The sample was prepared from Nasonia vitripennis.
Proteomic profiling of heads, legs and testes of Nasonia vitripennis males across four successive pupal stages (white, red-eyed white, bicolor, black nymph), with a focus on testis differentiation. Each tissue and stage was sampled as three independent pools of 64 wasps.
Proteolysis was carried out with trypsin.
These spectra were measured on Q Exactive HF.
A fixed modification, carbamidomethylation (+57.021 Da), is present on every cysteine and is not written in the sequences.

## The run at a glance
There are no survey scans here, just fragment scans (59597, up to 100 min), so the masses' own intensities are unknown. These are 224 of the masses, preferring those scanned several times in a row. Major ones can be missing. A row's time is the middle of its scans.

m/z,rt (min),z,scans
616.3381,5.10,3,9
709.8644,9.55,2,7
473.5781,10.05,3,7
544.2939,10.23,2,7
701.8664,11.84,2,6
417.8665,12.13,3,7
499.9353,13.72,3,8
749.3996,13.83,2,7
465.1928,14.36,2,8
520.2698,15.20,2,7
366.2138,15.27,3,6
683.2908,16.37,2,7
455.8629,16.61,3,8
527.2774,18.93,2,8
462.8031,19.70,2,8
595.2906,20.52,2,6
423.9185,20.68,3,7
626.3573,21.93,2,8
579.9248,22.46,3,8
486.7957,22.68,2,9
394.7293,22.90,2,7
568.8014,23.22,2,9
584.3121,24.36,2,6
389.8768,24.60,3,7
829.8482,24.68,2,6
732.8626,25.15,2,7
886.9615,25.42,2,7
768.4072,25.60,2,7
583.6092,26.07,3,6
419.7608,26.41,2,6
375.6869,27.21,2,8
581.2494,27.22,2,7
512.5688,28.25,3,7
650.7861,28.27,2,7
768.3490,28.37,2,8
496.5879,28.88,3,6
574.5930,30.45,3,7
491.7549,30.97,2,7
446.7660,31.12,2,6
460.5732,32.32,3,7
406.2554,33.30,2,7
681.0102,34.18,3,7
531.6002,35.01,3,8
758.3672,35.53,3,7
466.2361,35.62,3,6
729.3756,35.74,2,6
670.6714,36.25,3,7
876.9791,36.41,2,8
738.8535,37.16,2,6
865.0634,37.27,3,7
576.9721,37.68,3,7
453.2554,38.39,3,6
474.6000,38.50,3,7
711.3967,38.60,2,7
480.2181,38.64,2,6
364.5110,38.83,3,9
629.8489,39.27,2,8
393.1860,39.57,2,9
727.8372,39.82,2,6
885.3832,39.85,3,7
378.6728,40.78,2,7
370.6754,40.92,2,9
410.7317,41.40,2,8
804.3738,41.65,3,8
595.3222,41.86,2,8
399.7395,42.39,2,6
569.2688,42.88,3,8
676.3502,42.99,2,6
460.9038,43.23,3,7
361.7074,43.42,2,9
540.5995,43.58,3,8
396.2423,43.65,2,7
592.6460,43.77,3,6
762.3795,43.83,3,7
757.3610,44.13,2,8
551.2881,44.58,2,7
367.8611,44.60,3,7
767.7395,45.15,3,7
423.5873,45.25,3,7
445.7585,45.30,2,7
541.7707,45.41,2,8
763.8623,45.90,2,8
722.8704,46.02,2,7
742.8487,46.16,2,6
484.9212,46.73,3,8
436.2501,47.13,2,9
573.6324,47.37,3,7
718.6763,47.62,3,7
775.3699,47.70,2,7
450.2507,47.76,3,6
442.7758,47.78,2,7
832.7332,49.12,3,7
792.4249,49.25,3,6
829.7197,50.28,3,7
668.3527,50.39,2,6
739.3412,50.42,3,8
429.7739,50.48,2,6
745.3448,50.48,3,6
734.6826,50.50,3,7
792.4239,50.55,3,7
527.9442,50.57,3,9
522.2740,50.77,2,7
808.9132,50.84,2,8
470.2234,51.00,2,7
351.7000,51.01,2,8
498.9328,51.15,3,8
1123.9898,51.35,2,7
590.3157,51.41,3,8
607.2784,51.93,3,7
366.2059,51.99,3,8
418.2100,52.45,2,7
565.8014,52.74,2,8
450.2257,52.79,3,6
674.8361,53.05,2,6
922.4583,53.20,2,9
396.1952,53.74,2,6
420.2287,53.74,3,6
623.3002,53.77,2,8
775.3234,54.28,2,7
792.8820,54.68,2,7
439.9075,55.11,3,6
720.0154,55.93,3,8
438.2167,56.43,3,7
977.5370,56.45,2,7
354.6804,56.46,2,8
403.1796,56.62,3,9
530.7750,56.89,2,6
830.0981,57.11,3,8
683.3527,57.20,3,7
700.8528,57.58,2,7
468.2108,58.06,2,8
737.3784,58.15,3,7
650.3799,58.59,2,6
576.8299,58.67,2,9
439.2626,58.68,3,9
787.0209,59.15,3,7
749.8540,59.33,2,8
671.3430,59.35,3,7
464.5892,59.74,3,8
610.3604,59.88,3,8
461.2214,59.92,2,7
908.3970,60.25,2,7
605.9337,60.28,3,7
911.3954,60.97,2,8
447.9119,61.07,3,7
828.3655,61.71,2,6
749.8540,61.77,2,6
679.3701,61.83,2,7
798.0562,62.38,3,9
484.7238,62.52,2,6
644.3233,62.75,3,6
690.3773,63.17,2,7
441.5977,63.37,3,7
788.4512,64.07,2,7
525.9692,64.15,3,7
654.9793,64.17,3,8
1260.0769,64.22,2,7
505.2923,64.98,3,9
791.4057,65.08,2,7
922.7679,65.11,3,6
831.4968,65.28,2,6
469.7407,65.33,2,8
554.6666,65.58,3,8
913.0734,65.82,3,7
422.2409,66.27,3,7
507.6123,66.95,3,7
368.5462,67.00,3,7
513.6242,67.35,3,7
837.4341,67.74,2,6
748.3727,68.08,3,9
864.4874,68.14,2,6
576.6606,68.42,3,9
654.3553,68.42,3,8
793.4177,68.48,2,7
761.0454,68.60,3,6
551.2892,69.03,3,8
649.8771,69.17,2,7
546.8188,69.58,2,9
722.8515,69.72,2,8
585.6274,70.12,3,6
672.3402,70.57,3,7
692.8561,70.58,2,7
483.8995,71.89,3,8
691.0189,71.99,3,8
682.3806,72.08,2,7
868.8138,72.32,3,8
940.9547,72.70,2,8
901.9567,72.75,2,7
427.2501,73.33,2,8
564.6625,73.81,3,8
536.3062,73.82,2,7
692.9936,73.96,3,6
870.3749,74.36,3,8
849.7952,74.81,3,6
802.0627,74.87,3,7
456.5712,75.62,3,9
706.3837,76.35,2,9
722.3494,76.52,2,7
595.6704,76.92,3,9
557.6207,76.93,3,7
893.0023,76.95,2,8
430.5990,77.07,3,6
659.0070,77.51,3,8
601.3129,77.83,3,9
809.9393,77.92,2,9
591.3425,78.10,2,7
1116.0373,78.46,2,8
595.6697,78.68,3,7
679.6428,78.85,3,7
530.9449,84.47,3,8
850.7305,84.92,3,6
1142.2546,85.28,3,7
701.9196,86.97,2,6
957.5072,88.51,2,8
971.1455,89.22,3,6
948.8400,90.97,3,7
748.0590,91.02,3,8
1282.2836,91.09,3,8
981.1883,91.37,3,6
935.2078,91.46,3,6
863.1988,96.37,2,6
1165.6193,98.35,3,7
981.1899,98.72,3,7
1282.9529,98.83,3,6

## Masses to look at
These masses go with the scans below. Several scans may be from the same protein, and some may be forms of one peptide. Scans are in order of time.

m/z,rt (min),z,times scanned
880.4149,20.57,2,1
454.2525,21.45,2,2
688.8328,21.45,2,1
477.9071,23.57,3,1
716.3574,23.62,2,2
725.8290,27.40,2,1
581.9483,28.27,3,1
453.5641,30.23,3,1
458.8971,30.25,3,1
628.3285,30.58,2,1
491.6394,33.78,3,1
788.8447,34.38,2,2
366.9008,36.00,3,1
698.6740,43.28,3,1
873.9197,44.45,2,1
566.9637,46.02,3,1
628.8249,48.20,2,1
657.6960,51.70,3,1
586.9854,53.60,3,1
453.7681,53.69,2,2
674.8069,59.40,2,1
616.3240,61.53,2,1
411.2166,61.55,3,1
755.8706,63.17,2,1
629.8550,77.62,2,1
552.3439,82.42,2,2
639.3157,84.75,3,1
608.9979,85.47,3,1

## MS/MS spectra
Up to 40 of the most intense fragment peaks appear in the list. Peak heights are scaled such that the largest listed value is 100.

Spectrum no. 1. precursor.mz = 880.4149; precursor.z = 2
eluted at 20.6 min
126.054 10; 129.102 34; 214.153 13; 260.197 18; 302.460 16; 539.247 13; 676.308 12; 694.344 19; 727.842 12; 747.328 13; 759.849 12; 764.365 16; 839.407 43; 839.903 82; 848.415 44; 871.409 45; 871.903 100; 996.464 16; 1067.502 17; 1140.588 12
Top hit: QLANEHATDSTNAM(+15.99)IK
Posterior probability: 0.90
Alternatives: none close
From: Protein BCCIP homolog (116417824, A0A7M7G3T7)
Fragment annotation: {"129.102": "y1-H2O+", "214.153": "a2+", "260.197": "y2+", "539.247": "b5-NH3+", "676.308": "b6-NH3+", "727.842": "y14-CH4SO++", "759.849": "y14++", "764.365": "b7+", "848.415": "parent-CH4SO++", "871.409": "parent-H2O++", "871.903": "parent-NH3++", "996.464": "y9+", "1067.502": "y10+"}

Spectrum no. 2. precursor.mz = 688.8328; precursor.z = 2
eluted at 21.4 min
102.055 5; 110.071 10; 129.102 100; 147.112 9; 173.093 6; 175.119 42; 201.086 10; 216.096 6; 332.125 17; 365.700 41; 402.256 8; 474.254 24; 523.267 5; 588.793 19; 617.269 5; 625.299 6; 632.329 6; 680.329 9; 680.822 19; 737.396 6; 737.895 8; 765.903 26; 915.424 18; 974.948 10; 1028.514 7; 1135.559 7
Top hit: none found

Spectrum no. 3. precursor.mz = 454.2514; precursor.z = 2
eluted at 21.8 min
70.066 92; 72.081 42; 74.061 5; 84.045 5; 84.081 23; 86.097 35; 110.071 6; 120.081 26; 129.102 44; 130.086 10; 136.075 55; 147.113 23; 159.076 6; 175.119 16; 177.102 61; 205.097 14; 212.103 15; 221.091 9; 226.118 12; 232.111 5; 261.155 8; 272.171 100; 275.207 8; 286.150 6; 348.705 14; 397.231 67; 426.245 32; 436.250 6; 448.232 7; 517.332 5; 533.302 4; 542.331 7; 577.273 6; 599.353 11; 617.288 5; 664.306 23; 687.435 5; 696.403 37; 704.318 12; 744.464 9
Top hit: GGPPGPALNK
Posterior probability: 0.99
Alternatives: none close
From: Eukaryotic translation initiation factor 3 subunit A (100116055, A0A7M7GFH7)
Fragment annotation: {"70.066": "immonium P", "84.081": "immonium K-NH3", "86.097": "immonium L/I", "129.102": "y1-H2O+", "130.086": "y1-NH3+", "147.113": "y1+", "212.103": "b3+", "226.118": "internal-GPA", "261.155": "y2+", "348.705": "y7++", "397.231": "y8++", "542.331": "y5+", "599.353": "y6+", "696.403": "y7+"}

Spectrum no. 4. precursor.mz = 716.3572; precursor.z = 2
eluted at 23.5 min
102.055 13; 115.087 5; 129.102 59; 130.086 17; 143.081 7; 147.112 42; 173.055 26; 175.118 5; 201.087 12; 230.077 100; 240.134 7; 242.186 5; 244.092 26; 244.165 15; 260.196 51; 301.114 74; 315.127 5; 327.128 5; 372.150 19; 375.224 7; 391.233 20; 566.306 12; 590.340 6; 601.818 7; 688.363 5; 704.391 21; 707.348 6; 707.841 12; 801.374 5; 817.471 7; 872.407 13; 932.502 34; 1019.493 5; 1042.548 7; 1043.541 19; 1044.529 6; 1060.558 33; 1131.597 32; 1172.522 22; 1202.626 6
Top hit: DNAAQDINSKDIK
Posterior probability: 0.99
Alternatives: none close
From: Eukaryotic translation initiation factor 3 subunit A (100116055, A0A7M7GFH7)
Fragment annotation: {"115.087": "internal-AA-CO", "129.102": "y1-H2O+", "130.086": "y1-NH3+", "143.081": "internal-AA", "147.112": "y1+", "230.077": "b2+", "242.186": "y2-H2O+", "244.092": "internal-QD", "260.196": "y2+", "301.114": "b3+", "315.127": "internal-AQD", "372.150": "b4+", "375.224": "y3+", "566.306": "y10++", "601.818": "y11++", "704.391": "y6+", "707.348": "parent-H2O++", "707.841": "parent-NH3++", "817.471": "y7+", "932.502": "y8+", "1042.548": "y9-H2O+", "1043.541": "y9-NH3+", "1060.558": "y9+", "1131.597": "y10+", "1172.522": "b11+", "1202.626": "y11+"}

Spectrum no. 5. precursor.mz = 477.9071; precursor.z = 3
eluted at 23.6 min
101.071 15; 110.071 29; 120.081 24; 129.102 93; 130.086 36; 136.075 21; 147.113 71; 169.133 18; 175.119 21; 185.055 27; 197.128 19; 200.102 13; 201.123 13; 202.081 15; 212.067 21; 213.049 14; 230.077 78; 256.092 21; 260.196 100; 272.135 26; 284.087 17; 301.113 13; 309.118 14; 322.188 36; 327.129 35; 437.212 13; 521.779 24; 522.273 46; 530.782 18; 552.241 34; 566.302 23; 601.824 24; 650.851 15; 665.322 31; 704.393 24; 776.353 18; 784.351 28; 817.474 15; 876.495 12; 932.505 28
Same neutral mass as scan 4, in a different charge state and at about the same time. Shared peaks include that scan's b3+, y1+, y2+, y6+, y7+, y8+, y10++ and y11++.
Top hit: DNAAQDINSKDIK
Posterior probability: 0.99
Alternatives: none close
From: Eukaryotic translation initiation factor 3 subunit A (100116055, A0A7M7GFH7)
Fragment annotation: {"101.071": "immonium Q", "129.102": "y1-H2O+", "130.086": "y1-NH3+", "147.113": "y1+", "200.102": "internal-AQ", "202.081": "a2+", "212.067": "b2-H2O+", "213.049": "b2-NH3+", "230.077": "b2+", "260.196": "y2+", "284.087": "b3-NH3+", "301.113": "b3+", "521.779": "y9-H2O++", "522.273": "y9-NH3++", "530.782": "y9++", "566.302": "y10++", "601.824": "y11++", "704.393": "y6+", "817.474": "y7+", "932.505": "y8+"}

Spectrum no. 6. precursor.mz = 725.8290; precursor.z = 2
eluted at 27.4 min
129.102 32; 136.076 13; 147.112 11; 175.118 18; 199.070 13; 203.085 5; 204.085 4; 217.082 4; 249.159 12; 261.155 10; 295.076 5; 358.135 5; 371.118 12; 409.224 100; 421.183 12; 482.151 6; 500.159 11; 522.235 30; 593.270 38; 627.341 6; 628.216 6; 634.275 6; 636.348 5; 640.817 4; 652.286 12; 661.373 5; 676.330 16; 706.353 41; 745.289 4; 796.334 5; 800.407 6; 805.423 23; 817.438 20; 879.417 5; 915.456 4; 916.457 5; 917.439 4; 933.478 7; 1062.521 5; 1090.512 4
Top hit: EGDSEQVLATCNK
Posterior probability: 0.99
Alternatives: none close
From: Vacuolar protein sorting-associated protein 11 homolog (A0A7M7LQJ7)
Fragment annotation: {"129.102": "y1-H2O+", "147.112": "y1+", "199.070": "internal-SE-H2O", "217.082": "internal-SE", "261.155": "y2+", "371.118": "b4-H2O+", "421.183": "y3+", "500.159": "b5-H2O+", "522.235": "y4+", "593.270": "y5+", "628.216": "b6-H2O+", "706.353": "y6+", "805.423": "y7+", "916.457": "y8-NH3+", "933.478": "y8+", "1062.521": "y9+"}

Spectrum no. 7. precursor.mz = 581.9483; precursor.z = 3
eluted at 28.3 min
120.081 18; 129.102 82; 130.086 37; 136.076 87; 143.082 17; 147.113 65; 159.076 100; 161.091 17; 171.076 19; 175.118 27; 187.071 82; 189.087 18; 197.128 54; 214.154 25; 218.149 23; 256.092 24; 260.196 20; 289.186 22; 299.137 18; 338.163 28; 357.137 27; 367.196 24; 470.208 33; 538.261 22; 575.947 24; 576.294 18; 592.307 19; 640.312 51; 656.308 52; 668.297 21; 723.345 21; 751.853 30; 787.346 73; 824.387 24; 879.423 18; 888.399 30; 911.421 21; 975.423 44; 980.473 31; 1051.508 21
Against scan 1, this peptide measures about 15.99 Da lighter. Recurring here: that scan's y2+. Moved by the same mass, divided by the ion's charge: scan 1's y9+ to 980.473, y10+ to 1051.508, y14++ to 751.853.
Top hit: QLANEHATDSTNAMIK
Posterior probability: 0.90
Alternatives: none close
From: Protein BCCIP homolog (116417824, A0A7M7G3T7)
Fragment annotation: {"129.102": "y1-H2O+", "130.086": "y1-NH3+", "147.113": "y1+", "214.154": "a2+", "260.196": "y2+", "338.163": "b6-H2O++", "538.261": "b5-H2O+", "575.947": "parent-H2O+++", "668.297": "b13-H2O++", "751.853": "y14++", "879.423": "y8+", "980.473": "y9+", "1051.508": "y10+"}
Probable second peptide in the scan: DASTM(+15.99)GYMAAK (2+), giving b2+ 187.071, y2+ 218.149, y3+ 289.186, y6+ 640.312, y7+ 787.346, y8+ 888.399, y9+ 975.423

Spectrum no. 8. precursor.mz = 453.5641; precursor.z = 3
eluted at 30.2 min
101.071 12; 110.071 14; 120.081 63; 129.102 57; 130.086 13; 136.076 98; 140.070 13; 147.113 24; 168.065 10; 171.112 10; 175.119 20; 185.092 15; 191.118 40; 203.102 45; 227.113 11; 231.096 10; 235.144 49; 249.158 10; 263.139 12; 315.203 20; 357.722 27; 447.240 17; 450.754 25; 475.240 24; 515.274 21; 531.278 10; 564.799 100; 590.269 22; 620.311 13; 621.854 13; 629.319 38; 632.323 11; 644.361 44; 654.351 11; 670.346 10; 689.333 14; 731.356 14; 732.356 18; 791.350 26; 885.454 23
Top hit: TESRPVVDNWR
Posterior probability: 0.99
Alternatives: none close
From: Eukaryotic translation initiation factor 3 subunit A (100116055, A0A7M7GFH7)
Fragment annotation: {"175.119": "y1+", "203.102": "a2+", "231.096": "b2+", "475.240": "y3+", "564.799": "y9++", "590.269": "y4+", "620.311": "y10-H2O++", "629.319": "y10++", "670.346": "b6+", "689.333": "y5+", "885.454": "y7+"}

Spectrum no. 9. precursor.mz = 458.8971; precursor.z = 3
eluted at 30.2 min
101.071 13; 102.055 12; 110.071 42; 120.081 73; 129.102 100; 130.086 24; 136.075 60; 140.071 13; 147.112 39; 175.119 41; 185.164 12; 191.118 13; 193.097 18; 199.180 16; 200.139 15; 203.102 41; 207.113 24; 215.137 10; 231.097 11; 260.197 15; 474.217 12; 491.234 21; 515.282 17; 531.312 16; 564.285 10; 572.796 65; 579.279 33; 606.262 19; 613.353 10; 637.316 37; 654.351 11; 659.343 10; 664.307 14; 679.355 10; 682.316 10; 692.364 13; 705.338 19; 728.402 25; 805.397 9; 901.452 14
Against scan 8, the neutral mass is about 16.00 Da heavier. Shared peaks include scan 8's b2+ and y1+. Moved by the same mass, divided by the ion's charge: scan 8's y3+ to 491.234, y4+ to 606.262, y7+ to 901.452, y9++ to 572.796, y10++ to 637.316.
Top hit: TESRPVVDNW(+15.99)R
Posterior probability: 0.75
Alternatives: none close
From: Eukaryotic translation initiation factor 3 subunit A (100116055, A0A7M7GFH7), if the peptide is right
Fragment annotation: {"102.055": "immonium E", "175.119": "y1+", "203.102": "a2+", "231.097": "b2+", "491.234": "y3+", "564.285": "y9-NH3++", "572.796": "y9++", "606.262": "y4+", "637.316": "y10++", "901.452": "y7+"}

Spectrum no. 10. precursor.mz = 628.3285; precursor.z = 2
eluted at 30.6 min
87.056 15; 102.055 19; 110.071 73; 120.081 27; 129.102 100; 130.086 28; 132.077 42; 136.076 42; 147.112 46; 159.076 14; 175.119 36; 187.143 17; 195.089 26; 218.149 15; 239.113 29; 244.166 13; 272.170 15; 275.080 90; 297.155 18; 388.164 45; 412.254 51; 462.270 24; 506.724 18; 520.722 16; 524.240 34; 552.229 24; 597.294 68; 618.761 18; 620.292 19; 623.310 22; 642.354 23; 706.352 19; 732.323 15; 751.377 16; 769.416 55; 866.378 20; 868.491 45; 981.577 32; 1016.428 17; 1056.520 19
Top hit: NCLVGESHLVK
Posterior probability: 0.90
Alternatives: none close
From: non-specific protein-tyrosine kinase (A0A7M7LUY6)
Fragment annotation: {"87.056": "a1+", "102.055": "immonium E", "110.071": "immonium H", "129.102": "y1-H2O+", "130.086": "y1-NH3+", "147.112": "y1+", "275.080": "b2+", "388.164": "b3+", "769.416": "y7+", "868.491": "y8+", "981.577": "y9+"}

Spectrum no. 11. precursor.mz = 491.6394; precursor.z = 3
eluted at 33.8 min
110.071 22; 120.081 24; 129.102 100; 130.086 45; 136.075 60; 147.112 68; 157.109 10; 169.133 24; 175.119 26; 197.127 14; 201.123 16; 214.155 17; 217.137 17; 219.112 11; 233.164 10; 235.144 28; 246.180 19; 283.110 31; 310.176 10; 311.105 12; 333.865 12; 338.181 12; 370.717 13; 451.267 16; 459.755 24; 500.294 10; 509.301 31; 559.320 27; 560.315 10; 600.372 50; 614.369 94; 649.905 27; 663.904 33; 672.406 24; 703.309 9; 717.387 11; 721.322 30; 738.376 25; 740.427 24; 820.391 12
Top hit: RPPRPVNISPLVK
Posterior probability: 0.90
Alternatives: none close
From: E3 SUMO-protein ligase PIAS3 (A0A7M7HH22)
Fragment annotation: {"129.102": "y1-H2O+", "130.086": "y1-NH3+", "147.112": "y1+", "246.180": "y2+", "500.294": "b9-H2O++", "509.301": "b9++", "614.369": "b11++", "649.905": "y12-H2O++", "663.904": "b12++"}

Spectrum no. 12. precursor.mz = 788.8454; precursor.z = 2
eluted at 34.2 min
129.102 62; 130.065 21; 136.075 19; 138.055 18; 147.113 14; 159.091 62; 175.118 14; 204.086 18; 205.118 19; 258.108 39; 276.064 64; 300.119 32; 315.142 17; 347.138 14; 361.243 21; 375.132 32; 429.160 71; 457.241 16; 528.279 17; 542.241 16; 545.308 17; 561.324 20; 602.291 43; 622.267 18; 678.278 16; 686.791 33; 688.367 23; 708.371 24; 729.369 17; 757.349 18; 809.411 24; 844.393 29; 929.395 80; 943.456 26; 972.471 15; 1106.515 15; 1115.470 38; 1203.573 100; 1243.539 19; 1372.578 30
Top hit: KQEAANDGDWQEVS
Posterior probability: 0.99
Alternatives: none close
From: Eukaryotic translation initiation factor 3 subunit A (100116055, A0A7M7GFH7)
Fragment annotation: {"159.091": "immonium W", "205.118": "y2+", "457.241": "b4+", "528.279": "b5+", "622.267": "b11++", "678.278": "b12-NH3++", "686.791": "b12++", "757.349": "b7+", "929.395": "b9+", "1115.470": "b10+", "1243.539": "b11+", "1372.578": "b12+"}

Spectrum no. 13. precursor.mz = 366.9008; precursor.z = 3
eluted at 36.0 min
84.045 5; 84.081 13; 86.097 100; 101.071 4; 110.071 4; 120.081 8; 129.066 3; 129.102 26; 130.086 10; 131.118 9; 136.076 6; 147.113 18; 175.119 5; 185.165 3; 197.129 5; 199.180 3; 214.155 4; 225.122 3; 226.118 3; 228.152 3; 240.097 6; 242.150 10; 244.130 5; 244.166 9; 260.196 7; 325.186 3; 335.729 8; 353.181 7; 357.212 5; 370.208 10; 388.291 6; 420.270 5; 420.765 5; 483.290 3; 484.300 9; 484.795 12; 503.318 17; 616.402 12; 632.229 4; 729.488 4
Top hit: LQQIIDKIK
Posterior probability: 0.99
Alternatives: none close
From: Protein BCCIP homolog (116417824, A0A7M7G3T7)
Fragment annotation: {"84.045": "immonium Q-NH3", "84.081": "immonium K-NH3", "86.097": "immonium L/I", "101.071": "immonium Q", "129.102": "y1-H2O+", "130.086": "y1-NH3+", "147.113": "y1+", "214.155": "a2+", "225.122": "b2-NH3+", "242.150": "b2+", "244.130": "internal-DK", "260.196": "y2+", "353.181": "b3-NH3+", "357.212": "internal-IDK", "370.208": "b3+", "388.291": "y3+", "420.270": "y7-H2O++", "420.765": "y7-NH3++", "483.290": "b4+", "484.300": "y8-H2O++", "484.795": "y8-NH3++", "503.318": "y4+", "616.402": "y5+", "729.488": "y6+"}

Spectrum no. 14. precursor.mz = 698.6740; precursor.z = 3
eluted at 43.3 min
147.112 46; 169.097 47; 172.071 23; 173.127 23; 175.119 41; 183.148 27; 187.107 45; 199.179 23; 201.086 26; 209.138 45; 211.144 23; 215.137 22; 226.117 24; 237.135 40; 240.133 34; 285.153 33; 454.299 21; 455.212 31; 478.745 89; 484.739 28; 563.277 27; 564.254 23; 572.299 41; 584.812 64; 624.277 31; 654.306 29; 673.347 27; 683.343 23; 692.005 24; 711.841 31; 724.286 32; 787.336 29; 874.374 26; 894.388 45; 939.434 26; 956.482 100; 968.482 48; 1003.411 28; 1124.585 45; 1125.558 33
Top hit: QAEIETPLEDPSTGDQVHK
Posterior probability: 0.60
Alternatives: none close
From: V-type proton ATPase subunit a (100116803, A0A7M7H6T3), if the peptide is right
Fragment annotation: {"147.112": "y1+", "484.739": "y9++", "654.306": "b6-H2O+", "683.343": "y6+", "711.841": "y13++", "939.434": "y17-NH3++", "968.482": "y9+"}

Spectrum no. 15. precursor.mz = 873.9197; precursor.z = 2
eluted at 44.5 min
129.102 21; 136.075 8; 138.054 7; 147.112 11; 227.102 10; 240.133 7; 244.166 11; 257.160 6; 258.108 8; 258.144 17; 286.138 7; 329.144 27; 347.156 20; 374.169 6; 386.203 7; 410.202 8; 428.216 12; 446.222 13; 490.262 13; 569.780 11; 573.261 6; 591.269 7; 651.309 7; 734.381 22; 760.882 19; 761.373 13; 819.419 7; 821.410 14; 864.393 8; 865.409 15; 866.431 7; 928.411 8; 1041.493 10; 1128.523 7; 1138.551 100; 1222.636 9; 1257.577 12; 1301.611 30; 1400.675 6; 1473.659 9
Top hit: STSAVYPGYSPYAQQK
Posterior probability: 0.90
Alternatives: none close
From: E3 SUMO-protein ligase PIAS3 (A0A7M7HH22)
Fragment annotation: {"129.102": "y1-H2O+", "136.075": "immonium Y", "147.112": "y1+", "257.160": "y2-H2O+", "258.108": "b3-H2O+", "258.144": "y2-NH3+", "329.144": "b4-H2O+", "347.156": "b4+", "386.203": "y3-NH3+", "428.216": "b5-H2O+", "446.222": "b5+", "569.780": "y10++", "591.269": "b6-H2O+", "651.309": "y11++", "734.381": "y6+", "821.410": "y7+", "865.409": "parent-NH3++", "1041.493": "y9+", "1138.551": "y10+", "1301.611": "y11+", "1400.675": "y12+"}

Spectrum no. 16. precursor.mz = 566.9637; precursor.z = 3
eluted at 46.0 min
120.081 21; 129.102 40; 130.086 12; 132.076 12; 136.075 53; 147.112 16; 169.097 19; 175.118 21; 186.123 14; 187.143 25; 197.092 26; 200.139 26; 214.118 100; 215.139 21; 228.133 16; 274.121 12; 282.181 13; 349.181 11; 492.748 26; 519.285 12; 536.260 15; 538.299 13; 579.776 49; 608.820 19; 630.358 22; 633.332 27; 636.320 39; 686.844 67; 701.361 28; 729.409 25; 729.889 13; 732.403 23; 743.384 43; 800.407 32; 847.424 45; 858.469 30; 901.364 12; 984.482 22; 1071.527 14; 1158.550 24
Top hit: VNITLSSHDVNGLSSR
Posterior probability: 0.99
Alternatives: none close
From: 4a-hydroxytetrahydrobiopterin dehydratase (A0A7M7Q4K9)
Fragment annotation: {"175.118": "y1+", "186.123": "a2+", "187.143": "internal-IT-CO", "197.092": "b2-NH3+", "200.139": "internal-NI-CO", "214.118": "b2+", "215.139": "internal-IT", "228.133": "internal-NI", "349.181": "y3+", "492.748": "y9++", "519.285": "y5+", "536.260": "y10++", "579.776": "y11++", "633.332": "y6+", "636.320": "y12++", "686.844": "y13++", "732.403": "y7+", "743.384": "y14++", "800.407": "y15++", "847.424": "y8+", "984.482": "y9+", "1071.527": "y10+", "1158.550": "y11+"}

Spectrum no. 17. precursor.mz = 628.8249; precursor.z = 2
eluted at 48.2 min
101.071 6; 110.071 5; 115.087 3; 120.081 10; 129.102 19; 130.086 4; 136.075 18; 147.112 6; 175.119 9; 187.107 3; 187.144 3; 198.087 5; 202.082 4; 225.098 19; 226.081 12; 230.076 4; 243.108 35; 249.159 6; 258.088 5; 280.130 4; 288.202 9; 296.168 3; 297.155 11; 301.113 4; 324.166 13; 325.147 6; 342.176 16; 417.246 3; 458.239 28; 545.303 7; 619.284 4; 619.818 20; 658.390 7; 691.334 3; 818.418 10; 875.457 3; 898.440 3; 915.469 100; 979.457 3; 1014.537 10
Top hit: QNVPCIQELR
Posterior probability: 0.99
Alternatives: none close
From: Protein BCCIP homolog (116417824, A0A7M7G3T7)
Fragment annotation: {"101.071": "a1+", "175.119": "y1+", "225.098": "b2-H2O+", "226.081": "b2-NH3+", "243.108": "b2+", "258.088": "internal-PC", "288.202": "y2+", "324.166": "b3-H2O+", "325.147": "b3-NH3+", "342.176": "b3+", "417.246": "y3+", "458.239": "y7++", "545.303": "y4+", "619.818": "parent-H2O++", "658.390": "y5+", "818.418": "y6+", "898.440": "y7-NH3+", "915.469": "y7+", "1014.537": "y8+"}

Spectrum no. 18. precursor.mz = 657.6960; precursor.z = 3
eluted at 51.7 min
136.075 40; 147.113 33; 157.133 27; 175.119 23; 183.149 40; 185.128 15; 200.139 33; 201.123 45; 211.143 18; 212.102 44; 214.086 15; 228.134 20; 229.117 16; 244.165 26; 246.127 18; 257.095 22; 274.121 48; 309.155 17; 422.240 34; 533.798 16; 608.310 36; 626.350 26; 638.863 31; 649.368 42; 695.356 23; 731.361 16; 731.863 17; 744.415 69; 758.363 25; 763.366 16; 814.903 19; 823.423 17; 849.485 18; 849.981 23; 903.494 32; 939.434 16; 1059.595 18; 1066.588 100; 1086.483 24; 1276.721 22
Top hit: LCPLPNPIPTNKPGVEPK
Posterior probability: 0.90
Alternatives: none close
From: E3 SUMO-protein ligase PIAS3 (A0A7M7HH22)
Fragment annotation: {"147.113": "y1+", "244.165": "y2+", "246.127": "a2+", "274.121": "b2+", "309.155": "internal-PNP", "422.240": "internal-PLPN", "533.798": "y10++", "626.350": "y6+", "638.863": "y12++", "695.356": "b6+", "744.415": "y14++", "849.485": "y16++", "849.981": "y16++ isotope", "1066.588": "y10+", "1276.721": "y12+"}

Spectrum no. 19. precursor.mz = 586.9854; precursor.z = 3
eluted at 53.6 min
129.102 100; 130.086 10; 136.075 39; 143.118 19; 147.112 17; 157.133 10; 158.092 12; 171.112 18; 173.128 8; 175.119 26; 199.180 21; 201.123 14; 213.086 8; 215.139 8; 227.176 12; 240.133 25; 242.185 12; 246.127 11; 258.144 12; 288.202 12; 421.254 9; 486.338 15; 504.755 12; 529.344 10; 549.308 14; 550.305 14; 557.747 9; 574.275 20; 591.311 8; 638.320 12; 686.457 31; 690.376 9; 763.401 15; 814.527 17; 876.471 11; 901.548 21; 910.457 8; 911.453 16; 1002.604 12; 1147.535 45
Top hit: GSILLKPEENEQVFR
Posterior probability: 0.90
Alternatives: none close
From: Wiskott-Aldrich syndrome protein (100124250, A0A7M7TB20)
Fragment annotation: {"158.092": "y1-NH3+", "175.119": "y1+", "240.133": "b3-H2O+", "258.144": "b3+", "421.254": "y3+", "549.308": "y4+", "574.275": "y9++", "638.320": "y10++", "1147.535": "y9+"}

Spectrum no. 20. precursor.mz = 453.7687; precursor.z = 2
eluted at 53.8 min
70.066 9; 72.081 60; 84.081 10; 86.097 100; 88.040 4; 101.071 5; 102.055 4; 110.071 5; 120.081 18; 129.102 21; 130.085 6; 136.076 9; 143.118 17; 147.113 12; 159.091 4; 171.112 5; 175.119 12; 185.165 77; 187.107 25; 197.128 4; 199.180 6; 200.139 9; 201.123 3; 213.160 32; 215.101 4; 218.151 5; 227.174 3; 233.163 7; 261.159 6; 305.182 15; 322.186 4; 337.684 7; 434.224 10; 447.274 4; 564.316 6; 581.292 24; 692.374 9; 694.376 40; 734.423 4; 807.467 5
Top hit: VLLFESAK
Posterior probability: 0.99
Alternatives: none close
From: Protein BCCIP homolog (116417824, A0A7M7G3T7)
Fragment annotation: {"72.081": "immonium V", "84.081": "immonium K-NH3", "86.097": "immonium L/I", "102.055": "immonium E", "120.081": "immonium F", "129.102": "y1-H2O+", "130.085": "y1-NH3+", "147.113": "y1+", "185.165": "a2+", "199.180": "internal-LL-CO", "200.139": "y2-H2O+", "201.123": "y2-NH3+", "213.160": "b2+", "218.151": "y2+", "227.174": "internal-LL", "233.163": "internal-LF-CO", "261.159": "internal-LF", "305.182": "y3+", "434.224": "y4+", "581.292": "y5+", "694.376": "y6+", "807.467": "y7+"}

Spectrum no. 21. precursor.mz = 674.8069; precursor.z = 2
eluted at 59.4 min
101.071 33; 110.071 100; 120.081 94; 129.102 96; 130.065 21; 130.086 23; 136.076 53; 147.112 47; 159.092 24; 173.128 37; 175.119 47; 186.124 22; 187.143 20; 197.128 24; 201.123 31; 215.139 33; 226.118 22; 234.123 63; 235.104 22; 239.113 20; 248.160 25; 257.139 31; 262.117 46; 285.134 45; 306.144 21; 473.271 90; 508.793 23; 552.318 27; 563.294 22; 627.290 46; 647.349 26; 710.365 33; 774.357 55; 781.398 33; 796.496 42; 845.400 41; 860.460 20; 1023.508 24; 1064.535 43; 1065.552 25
Top hit: NFNQAFGFM(+15.99)TR
Posterior probability: 0.99
Alternatives: none close
From: 4a-hydroxytetrahydrobiopterin dehydratase (A0A7M7Q4K9)
Fragment annotation: {"101.071": "immonium Q", "120.081": "immonium F", "175.119": "y1+", "234.123": "a2+", "262.117": "b2+", "563.294": "y5-CH4SO+", "627.290": "y5+", "710.365": "y6-CH4SO+", "774.357": "y6+", "781.398": "y7-CH4SO+", "845.400": "y7+"}

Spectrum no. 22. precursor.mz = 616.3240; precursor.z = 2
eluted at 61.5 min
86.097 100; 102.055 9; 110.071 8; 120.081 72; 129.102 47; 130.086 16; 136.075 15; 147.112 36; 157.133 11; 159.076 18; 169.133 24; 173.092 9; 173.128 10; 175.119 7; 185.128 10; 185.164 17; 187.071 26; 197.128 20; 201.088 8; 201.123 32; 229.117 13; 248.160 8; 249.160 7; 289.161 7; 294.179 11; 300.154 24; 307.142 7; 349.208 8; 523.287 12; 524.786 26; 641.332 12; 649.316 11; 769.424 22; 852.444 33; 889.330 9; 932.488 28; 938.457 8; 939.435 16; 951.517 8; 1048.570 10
Top hit: DALYKEFAFK
Posterior probability: 0.99
Alternatives: none close
From: 4a-hydroxytetrahydrobiopterin dehydratase (A0A7M7Q4K9)
Fragment annotation: {"86.097": "immonium L/I", "102.055": "immonium E", "120.081": "immonium F", "129.102": "y1-H2O+", "130.086": "y1-NH3+", "136.075": "immonium Y", "147.112": "y1+", "157.133": "internal-AL-CO", "159.076": "a2+", "185.128": "internal-AL", "187.071": "b2+", "294.179": "y2+", "300.154": "b3+", "523.287": "y8++", "641.332": "y5+", "769.424": "y6+", "932.488": "y7+", "938.457": "b8+"}

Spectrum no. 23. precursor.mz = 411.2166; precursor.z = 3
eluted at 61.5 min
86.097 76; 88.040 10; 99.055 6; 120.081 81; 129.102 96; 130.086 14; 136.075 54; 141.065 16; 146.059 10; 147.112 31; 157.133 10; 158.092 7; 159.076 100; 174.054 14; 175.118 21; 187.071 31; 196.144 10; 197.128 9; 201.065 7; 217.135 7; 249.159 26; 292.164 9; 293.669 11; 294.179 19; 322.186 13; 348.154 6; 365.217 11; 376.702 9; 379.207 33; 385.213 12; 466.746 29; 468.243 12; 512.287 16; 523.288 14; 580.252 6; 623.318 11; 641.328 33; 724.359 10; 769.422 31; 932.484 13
The same neutral mass as scan 22, at another charge and at about the same time. Shared peaks include scan 22's b2+, y1+, y2+, y5+, y6+, y7+ and y8++.
Top hit: DALYKEFAFK
Posterior probability: 0.99
Alternatives: none close
From: 4a-hydroxytetrahydrobiopterin dehydratase (A0A7M7Q4K9)
Fragment annotation: {"86.097": "immonium L/I", "88.040": "a1+", "120.081": "immonium F", "129.102": "y1-H2O+", "130.086": "y1-NH3+", "136.075": "immonium Y", "147.112": "y1+", "159.076": "a2+", "187.071": "b2+", "292.164": "internal-YK", "294.179": "y2+", "348.154": "internal-EFA", "365.217": "y3+", "376.702": "y6-NH3++", "385.213": "y6++", "466.746": "y7++", "512.287": "y4+", "523.288": "y8++", "623.318": "y5-H2O+", "641.328": "y5+", "769.422": "y6+", "932.484": "y7+"}

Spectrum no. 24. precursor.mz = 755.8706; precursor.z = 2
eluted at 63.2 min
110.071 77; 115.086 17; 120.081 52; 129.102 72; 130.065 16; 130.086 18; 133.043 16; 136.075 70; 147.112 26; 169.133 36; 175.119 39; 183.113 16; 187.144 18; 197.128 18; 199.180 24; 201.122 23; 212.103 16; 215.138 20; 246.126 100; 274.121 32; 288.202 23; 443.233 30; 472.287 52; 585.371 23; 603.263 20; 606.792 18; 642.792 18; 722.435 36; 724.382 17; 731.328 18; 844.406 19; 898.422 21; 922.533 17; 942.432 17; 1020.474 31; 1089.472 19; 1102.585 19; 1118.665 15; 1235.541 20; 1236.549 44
Top hit: none found

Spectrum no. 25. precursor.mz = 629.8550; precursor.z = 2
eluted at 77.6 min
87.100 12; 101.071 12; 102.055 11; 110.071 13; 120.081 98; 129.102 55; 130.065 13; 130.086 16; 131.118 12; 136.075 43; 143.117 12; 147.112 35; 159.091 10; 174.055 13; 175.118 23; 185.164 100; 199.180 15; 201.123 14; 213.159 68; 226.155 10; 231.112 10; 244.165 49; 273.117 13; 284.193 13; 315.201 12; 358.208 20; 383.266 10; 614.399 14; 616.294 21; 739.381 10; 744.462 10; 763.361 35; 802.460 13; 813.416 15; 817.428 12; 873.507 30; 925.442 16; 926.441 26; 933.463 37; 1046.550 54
Top hit: IVLGLFGEDAPK
Posterior probability: 0.99
Alternatives: none close
From: Peptidyl-prolyl cis-trans isomerase (A0A7M7QLW0)
Fragment annotation: {"102.055": "immonium E", "120.081": "immonium F", "129.102": "y1-H2O+", "130.086": "y1-NH3+", "147.112": "y1+", "185.164": "a2+", "213.159": "b2+", "226.155": "y2-H2O+", "244.165": "y2+", "315.201": "y3+", "383.266": "b4+", "616.294": "y6+", "763.361": "y7+", "933.463": "y9+", "1046.550": "y10+"}

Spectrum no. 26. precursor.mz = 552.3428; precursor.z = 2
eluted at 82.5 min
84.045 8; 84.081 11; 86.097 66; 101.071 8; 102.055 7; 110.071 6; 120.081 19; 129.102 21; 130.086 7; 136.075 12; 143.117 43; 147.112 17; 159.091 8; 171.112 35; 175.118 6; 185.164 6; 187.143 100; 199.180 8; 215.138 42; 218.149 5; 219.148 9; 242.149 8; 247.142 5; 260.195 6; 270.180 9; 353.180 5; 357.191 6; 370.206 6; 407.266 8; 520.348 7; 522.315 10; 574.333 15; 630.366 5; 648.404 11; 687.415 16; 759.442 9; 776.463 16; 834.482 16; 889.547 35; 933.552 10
Top hit: TLLQQLFLK
Posterior probability: 0.99
Alternatives: none close
From: Protein BCCIP homolog (116417824, A0A7M7G3T7)
Fragment annotation: {"84.045": "immonium Q-NH3", "84.081": "immonium K-NH3", "86.097": "immonium L/I", "101.071": "immonium Q", "120.081": "immonium F", "129.102": "y1-H2O+", "130.086": "y1-NH3+", "147.112": "y1+", "187.143": "a2+", "215.138": "b2+", "242.149": "internal-LQ", "260.195": "y2+", "370.206": "internal-LQQ", "407.266": "y3+", "520.348": "y4+", "648.404": "y5+", "759.442": "y6-NH3+", "776.463": "y6+", "889.547": "y7+"}

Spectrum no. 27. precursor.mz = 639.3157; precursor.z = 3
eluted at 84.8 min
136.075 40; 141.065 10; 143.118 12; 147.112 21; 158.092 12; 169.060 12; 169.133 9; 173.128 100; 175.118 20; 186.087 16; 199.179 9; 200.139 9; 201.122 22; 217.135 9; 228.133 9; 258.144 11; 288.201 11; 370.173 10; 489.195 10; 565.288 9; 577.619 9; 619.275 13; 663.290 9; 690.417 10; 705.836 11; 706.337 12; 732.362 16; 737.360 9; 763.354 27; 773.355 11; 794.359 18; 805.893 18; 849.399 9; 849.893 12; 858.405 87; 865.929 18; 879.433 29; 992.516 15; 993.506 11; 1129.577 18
Top hit: ANPEDFIHLFLNNSER
Posterior probability: 0.90
Alternatives: none close
From: Vacuolar protein sorting-associated protein 11 homolog (A0A7M7LQJ7)
Fragment annotation: {"158.092": "a2+", "169.060": "b2-NH3+", "175.118": "y1+", "186.087": "b2+", "489.195": "internal-PEDF", "565.288": "y9++", "577.619": "y14+++", "619.275": "y5+", "732.362": "y6+", "865.929": "y14++", "879.433": "y7+", "992.516": "y8+", "1129.577": "y9+"}

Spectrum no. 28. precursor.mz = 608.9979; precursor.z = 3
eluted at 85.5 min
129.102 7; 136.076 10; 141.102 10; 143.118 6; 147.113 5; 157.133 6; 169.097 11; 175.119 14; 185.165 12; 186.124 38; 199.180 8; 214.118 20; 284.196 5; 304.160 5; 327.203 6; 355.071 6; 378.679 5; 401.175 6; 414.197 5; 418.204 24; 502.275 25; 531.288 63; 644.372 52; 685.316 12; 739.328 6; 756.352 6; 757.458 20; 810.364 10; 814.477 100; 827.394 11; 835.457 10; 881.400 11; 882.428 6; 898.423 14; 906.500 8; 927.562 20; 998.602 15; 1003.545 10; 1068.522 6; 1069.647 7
Top hit: NVLENDAAALGLLINER
Posterior probability: 0.99
Alternatives: none close
From: Protein BCCIP homolog (116417824, A0A7M7G3T7)
Fragment annotation: {"175.119": "y1+", "186.124": "a2+", "214.118": "b2+", "284.196": "internal-LGL", "304.160": "y2+", "327.203": "b3+", "401.175": "y3-NH3+", "418.204": "y3+", "531.288": "y4+", "644.372": "y5+", "685.316": "b6+", "739.328": "b7-NH3+", "756.352": "b7+", "757.458": "y6+", "810.364": "b8-NH3+", "814.477": "y7+", "827.394": "b8+", "881.400": "b9-NH3+", "898.423": "b9+", "927.562": "y8+", "998.602": "y9+", "1068.522": "b11+", "1069.647": "y10+"}

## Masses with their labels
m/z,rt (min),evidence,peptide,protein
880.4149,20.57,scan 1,QLANEHATDSTNAM(+15.99)IK,Protein BCCIP homolog (A0A7M7G3T7)
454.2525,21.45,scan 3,GGPPGPALNK,Eukaryotic translation initiation factor 3 subunit A (A0A7M7GFH7)
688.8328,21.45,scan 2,unlabelled,-
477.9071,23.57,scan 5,DNAAQDINSKDIK,Eukaryotic translation initiation factor 3 subunit A (A0A7M7GFH7)
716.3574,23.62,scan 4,DNAAQDINSKDIK,Eukaryotic translation initiation factor 3 subunit A (A0A7M7GFH7)
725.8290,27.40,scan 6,EGDSEQVLATCNK,Vacuolar protein sorting-associated protein 11 homolog (A0A7M7LQJ7)
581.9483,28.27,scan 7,QLANEHATDSTNAMIK,Protein BCCIP homolog (A0A7M7G3T7)
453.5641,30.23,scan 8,TESRPVVDNWR,Eukaryotic translation initiation factor 3 subunit A (A0A7M7GFH7)
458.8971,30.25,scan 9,TESRPVVDNW(+15.99)R (uncertain),"Eukaryotic translation initiation factor 3 subunit A (A0A7M7GFH7), if the peptide is right"
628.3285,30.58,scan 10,NCLVGESHLVK,non-specific protein-tyrosine kinase (A0A7M7LUY6)
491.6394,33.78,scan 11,RPPRPVNISPLVK,E3 SUMO-protein ligase PIAS3 (A0A7M7HH22)
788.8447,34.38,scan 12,KQEAANDGDWQEVS,Eukaryotic translation initiation factor 3 subunit A (A0A7M7GFH7)
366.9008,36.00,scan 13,LQQIIDKIK,Protein BCCIP homolog (A0A7M7G3T7)
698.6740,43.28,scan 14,QAEIETPLEDPSTGDQVHK (uncertain),"V-type proton ATPase subunit a (A0A7M7H6T3), if the peptide is right"
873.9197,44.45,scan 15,STSAVYPGYSPYAQQK,E3 SUMO-protein ligase PIAS3 (A0A7M7HH22)
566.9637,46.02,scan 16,VNITLSSHDVNGLSSR,4a-hydroxytetrahydrobiopterin dehydratase (A0A7M7Q4K9)
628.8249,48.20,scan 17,QNVPCIQELR,Protein BCCIP homolog (A0A7M7G3T7)
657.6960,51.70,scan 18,LCPLPNPIPTNKPGVEPK,E3 SUMO-protein ligase PIAS3 (A0A7M7HH22)
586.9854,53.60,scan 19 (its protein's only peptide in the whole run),GSILLKPEENEQVFR,Wiskott-Aldrich syndrome protein (A0A7M7TB20) (rests on one peptide)
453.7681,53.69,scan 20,VLLFESAK,Protein BCCIP homolog (A0A7M7G3T7)
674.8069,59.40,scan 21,NFNQAFGFM(+15.99)TR,4a-hydroxytetrahydrobiopterin dehydratase (A0A7M7Q4K9)
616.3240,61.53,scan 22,DALYKEFAFK,4a-hydroxytetrahydrobiopterin dehydratase (A0A7M7Q4K9)
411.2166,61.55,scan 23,DALYKEFAFK,4a-hydroxytetrahydrobiopterin dehydratase (A0A7M7Q4K9)
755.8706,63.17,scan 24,unlabelled,-
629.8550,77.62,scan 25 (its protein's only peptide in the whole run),IVLGLFGEDAPK,Peptidyl-prolyl cis-trans isomerase (A0A7M7QLW0) (rests on one peptide)
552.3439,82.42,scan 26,TLLQQLFLK,Protein BCCIP homolog (A0A7M7G3T7)
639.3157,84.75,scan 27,ANPEDFIHLFLNNSER,Vacuolar protein sorting-associated protein 11 homolog (A0A7M7LQJ7)
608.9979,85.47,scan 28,NVLENDAAALGLLINER,Protein BCCIP homolog (A0A7M7G3T7)

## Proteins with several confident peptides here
- Scans 1, 7, 13, 17, 20, 26 and 28: 6 peptides of Protein BCCIP homolog (116417824, A0A7M7G3T7). These scans cover residues 65-73, 127-136, 141-173 and 286-302 of its 306 residues.
- Scans 3, 4, 5, 8 and 12: 4 peptides of Eukaryotic translation initiation factor 3 subunit A (100116055, A0A7M7GFH7). These scans cover residues 901-910, 1023-1033 and 1055-1081 of its 1083 residues. Scan 9 may belong here too.
- Scans 6 and 27: 2 peptides of Vacuolar protein sorting-associated protein 11 homolog (A0A7M7LQJ7). These scans cover residues 579-594 and 690-702 of its 1077 residues.
- Scans 11, 15 and 18: 3 peptides of E3 SUMO-protein ligase PIAS3 (A0A7M7HH22). These scans cover residues 161-176 and 289-319 of its 586 residues.
- Scans 16, 21, 22 and 23: 3 peptides of 4a-hydroxytetrahydrobiopterin dehydratase (A0A7M7Q4K9). These scans cover residues 396-416 and 437-452 of its 469 residues.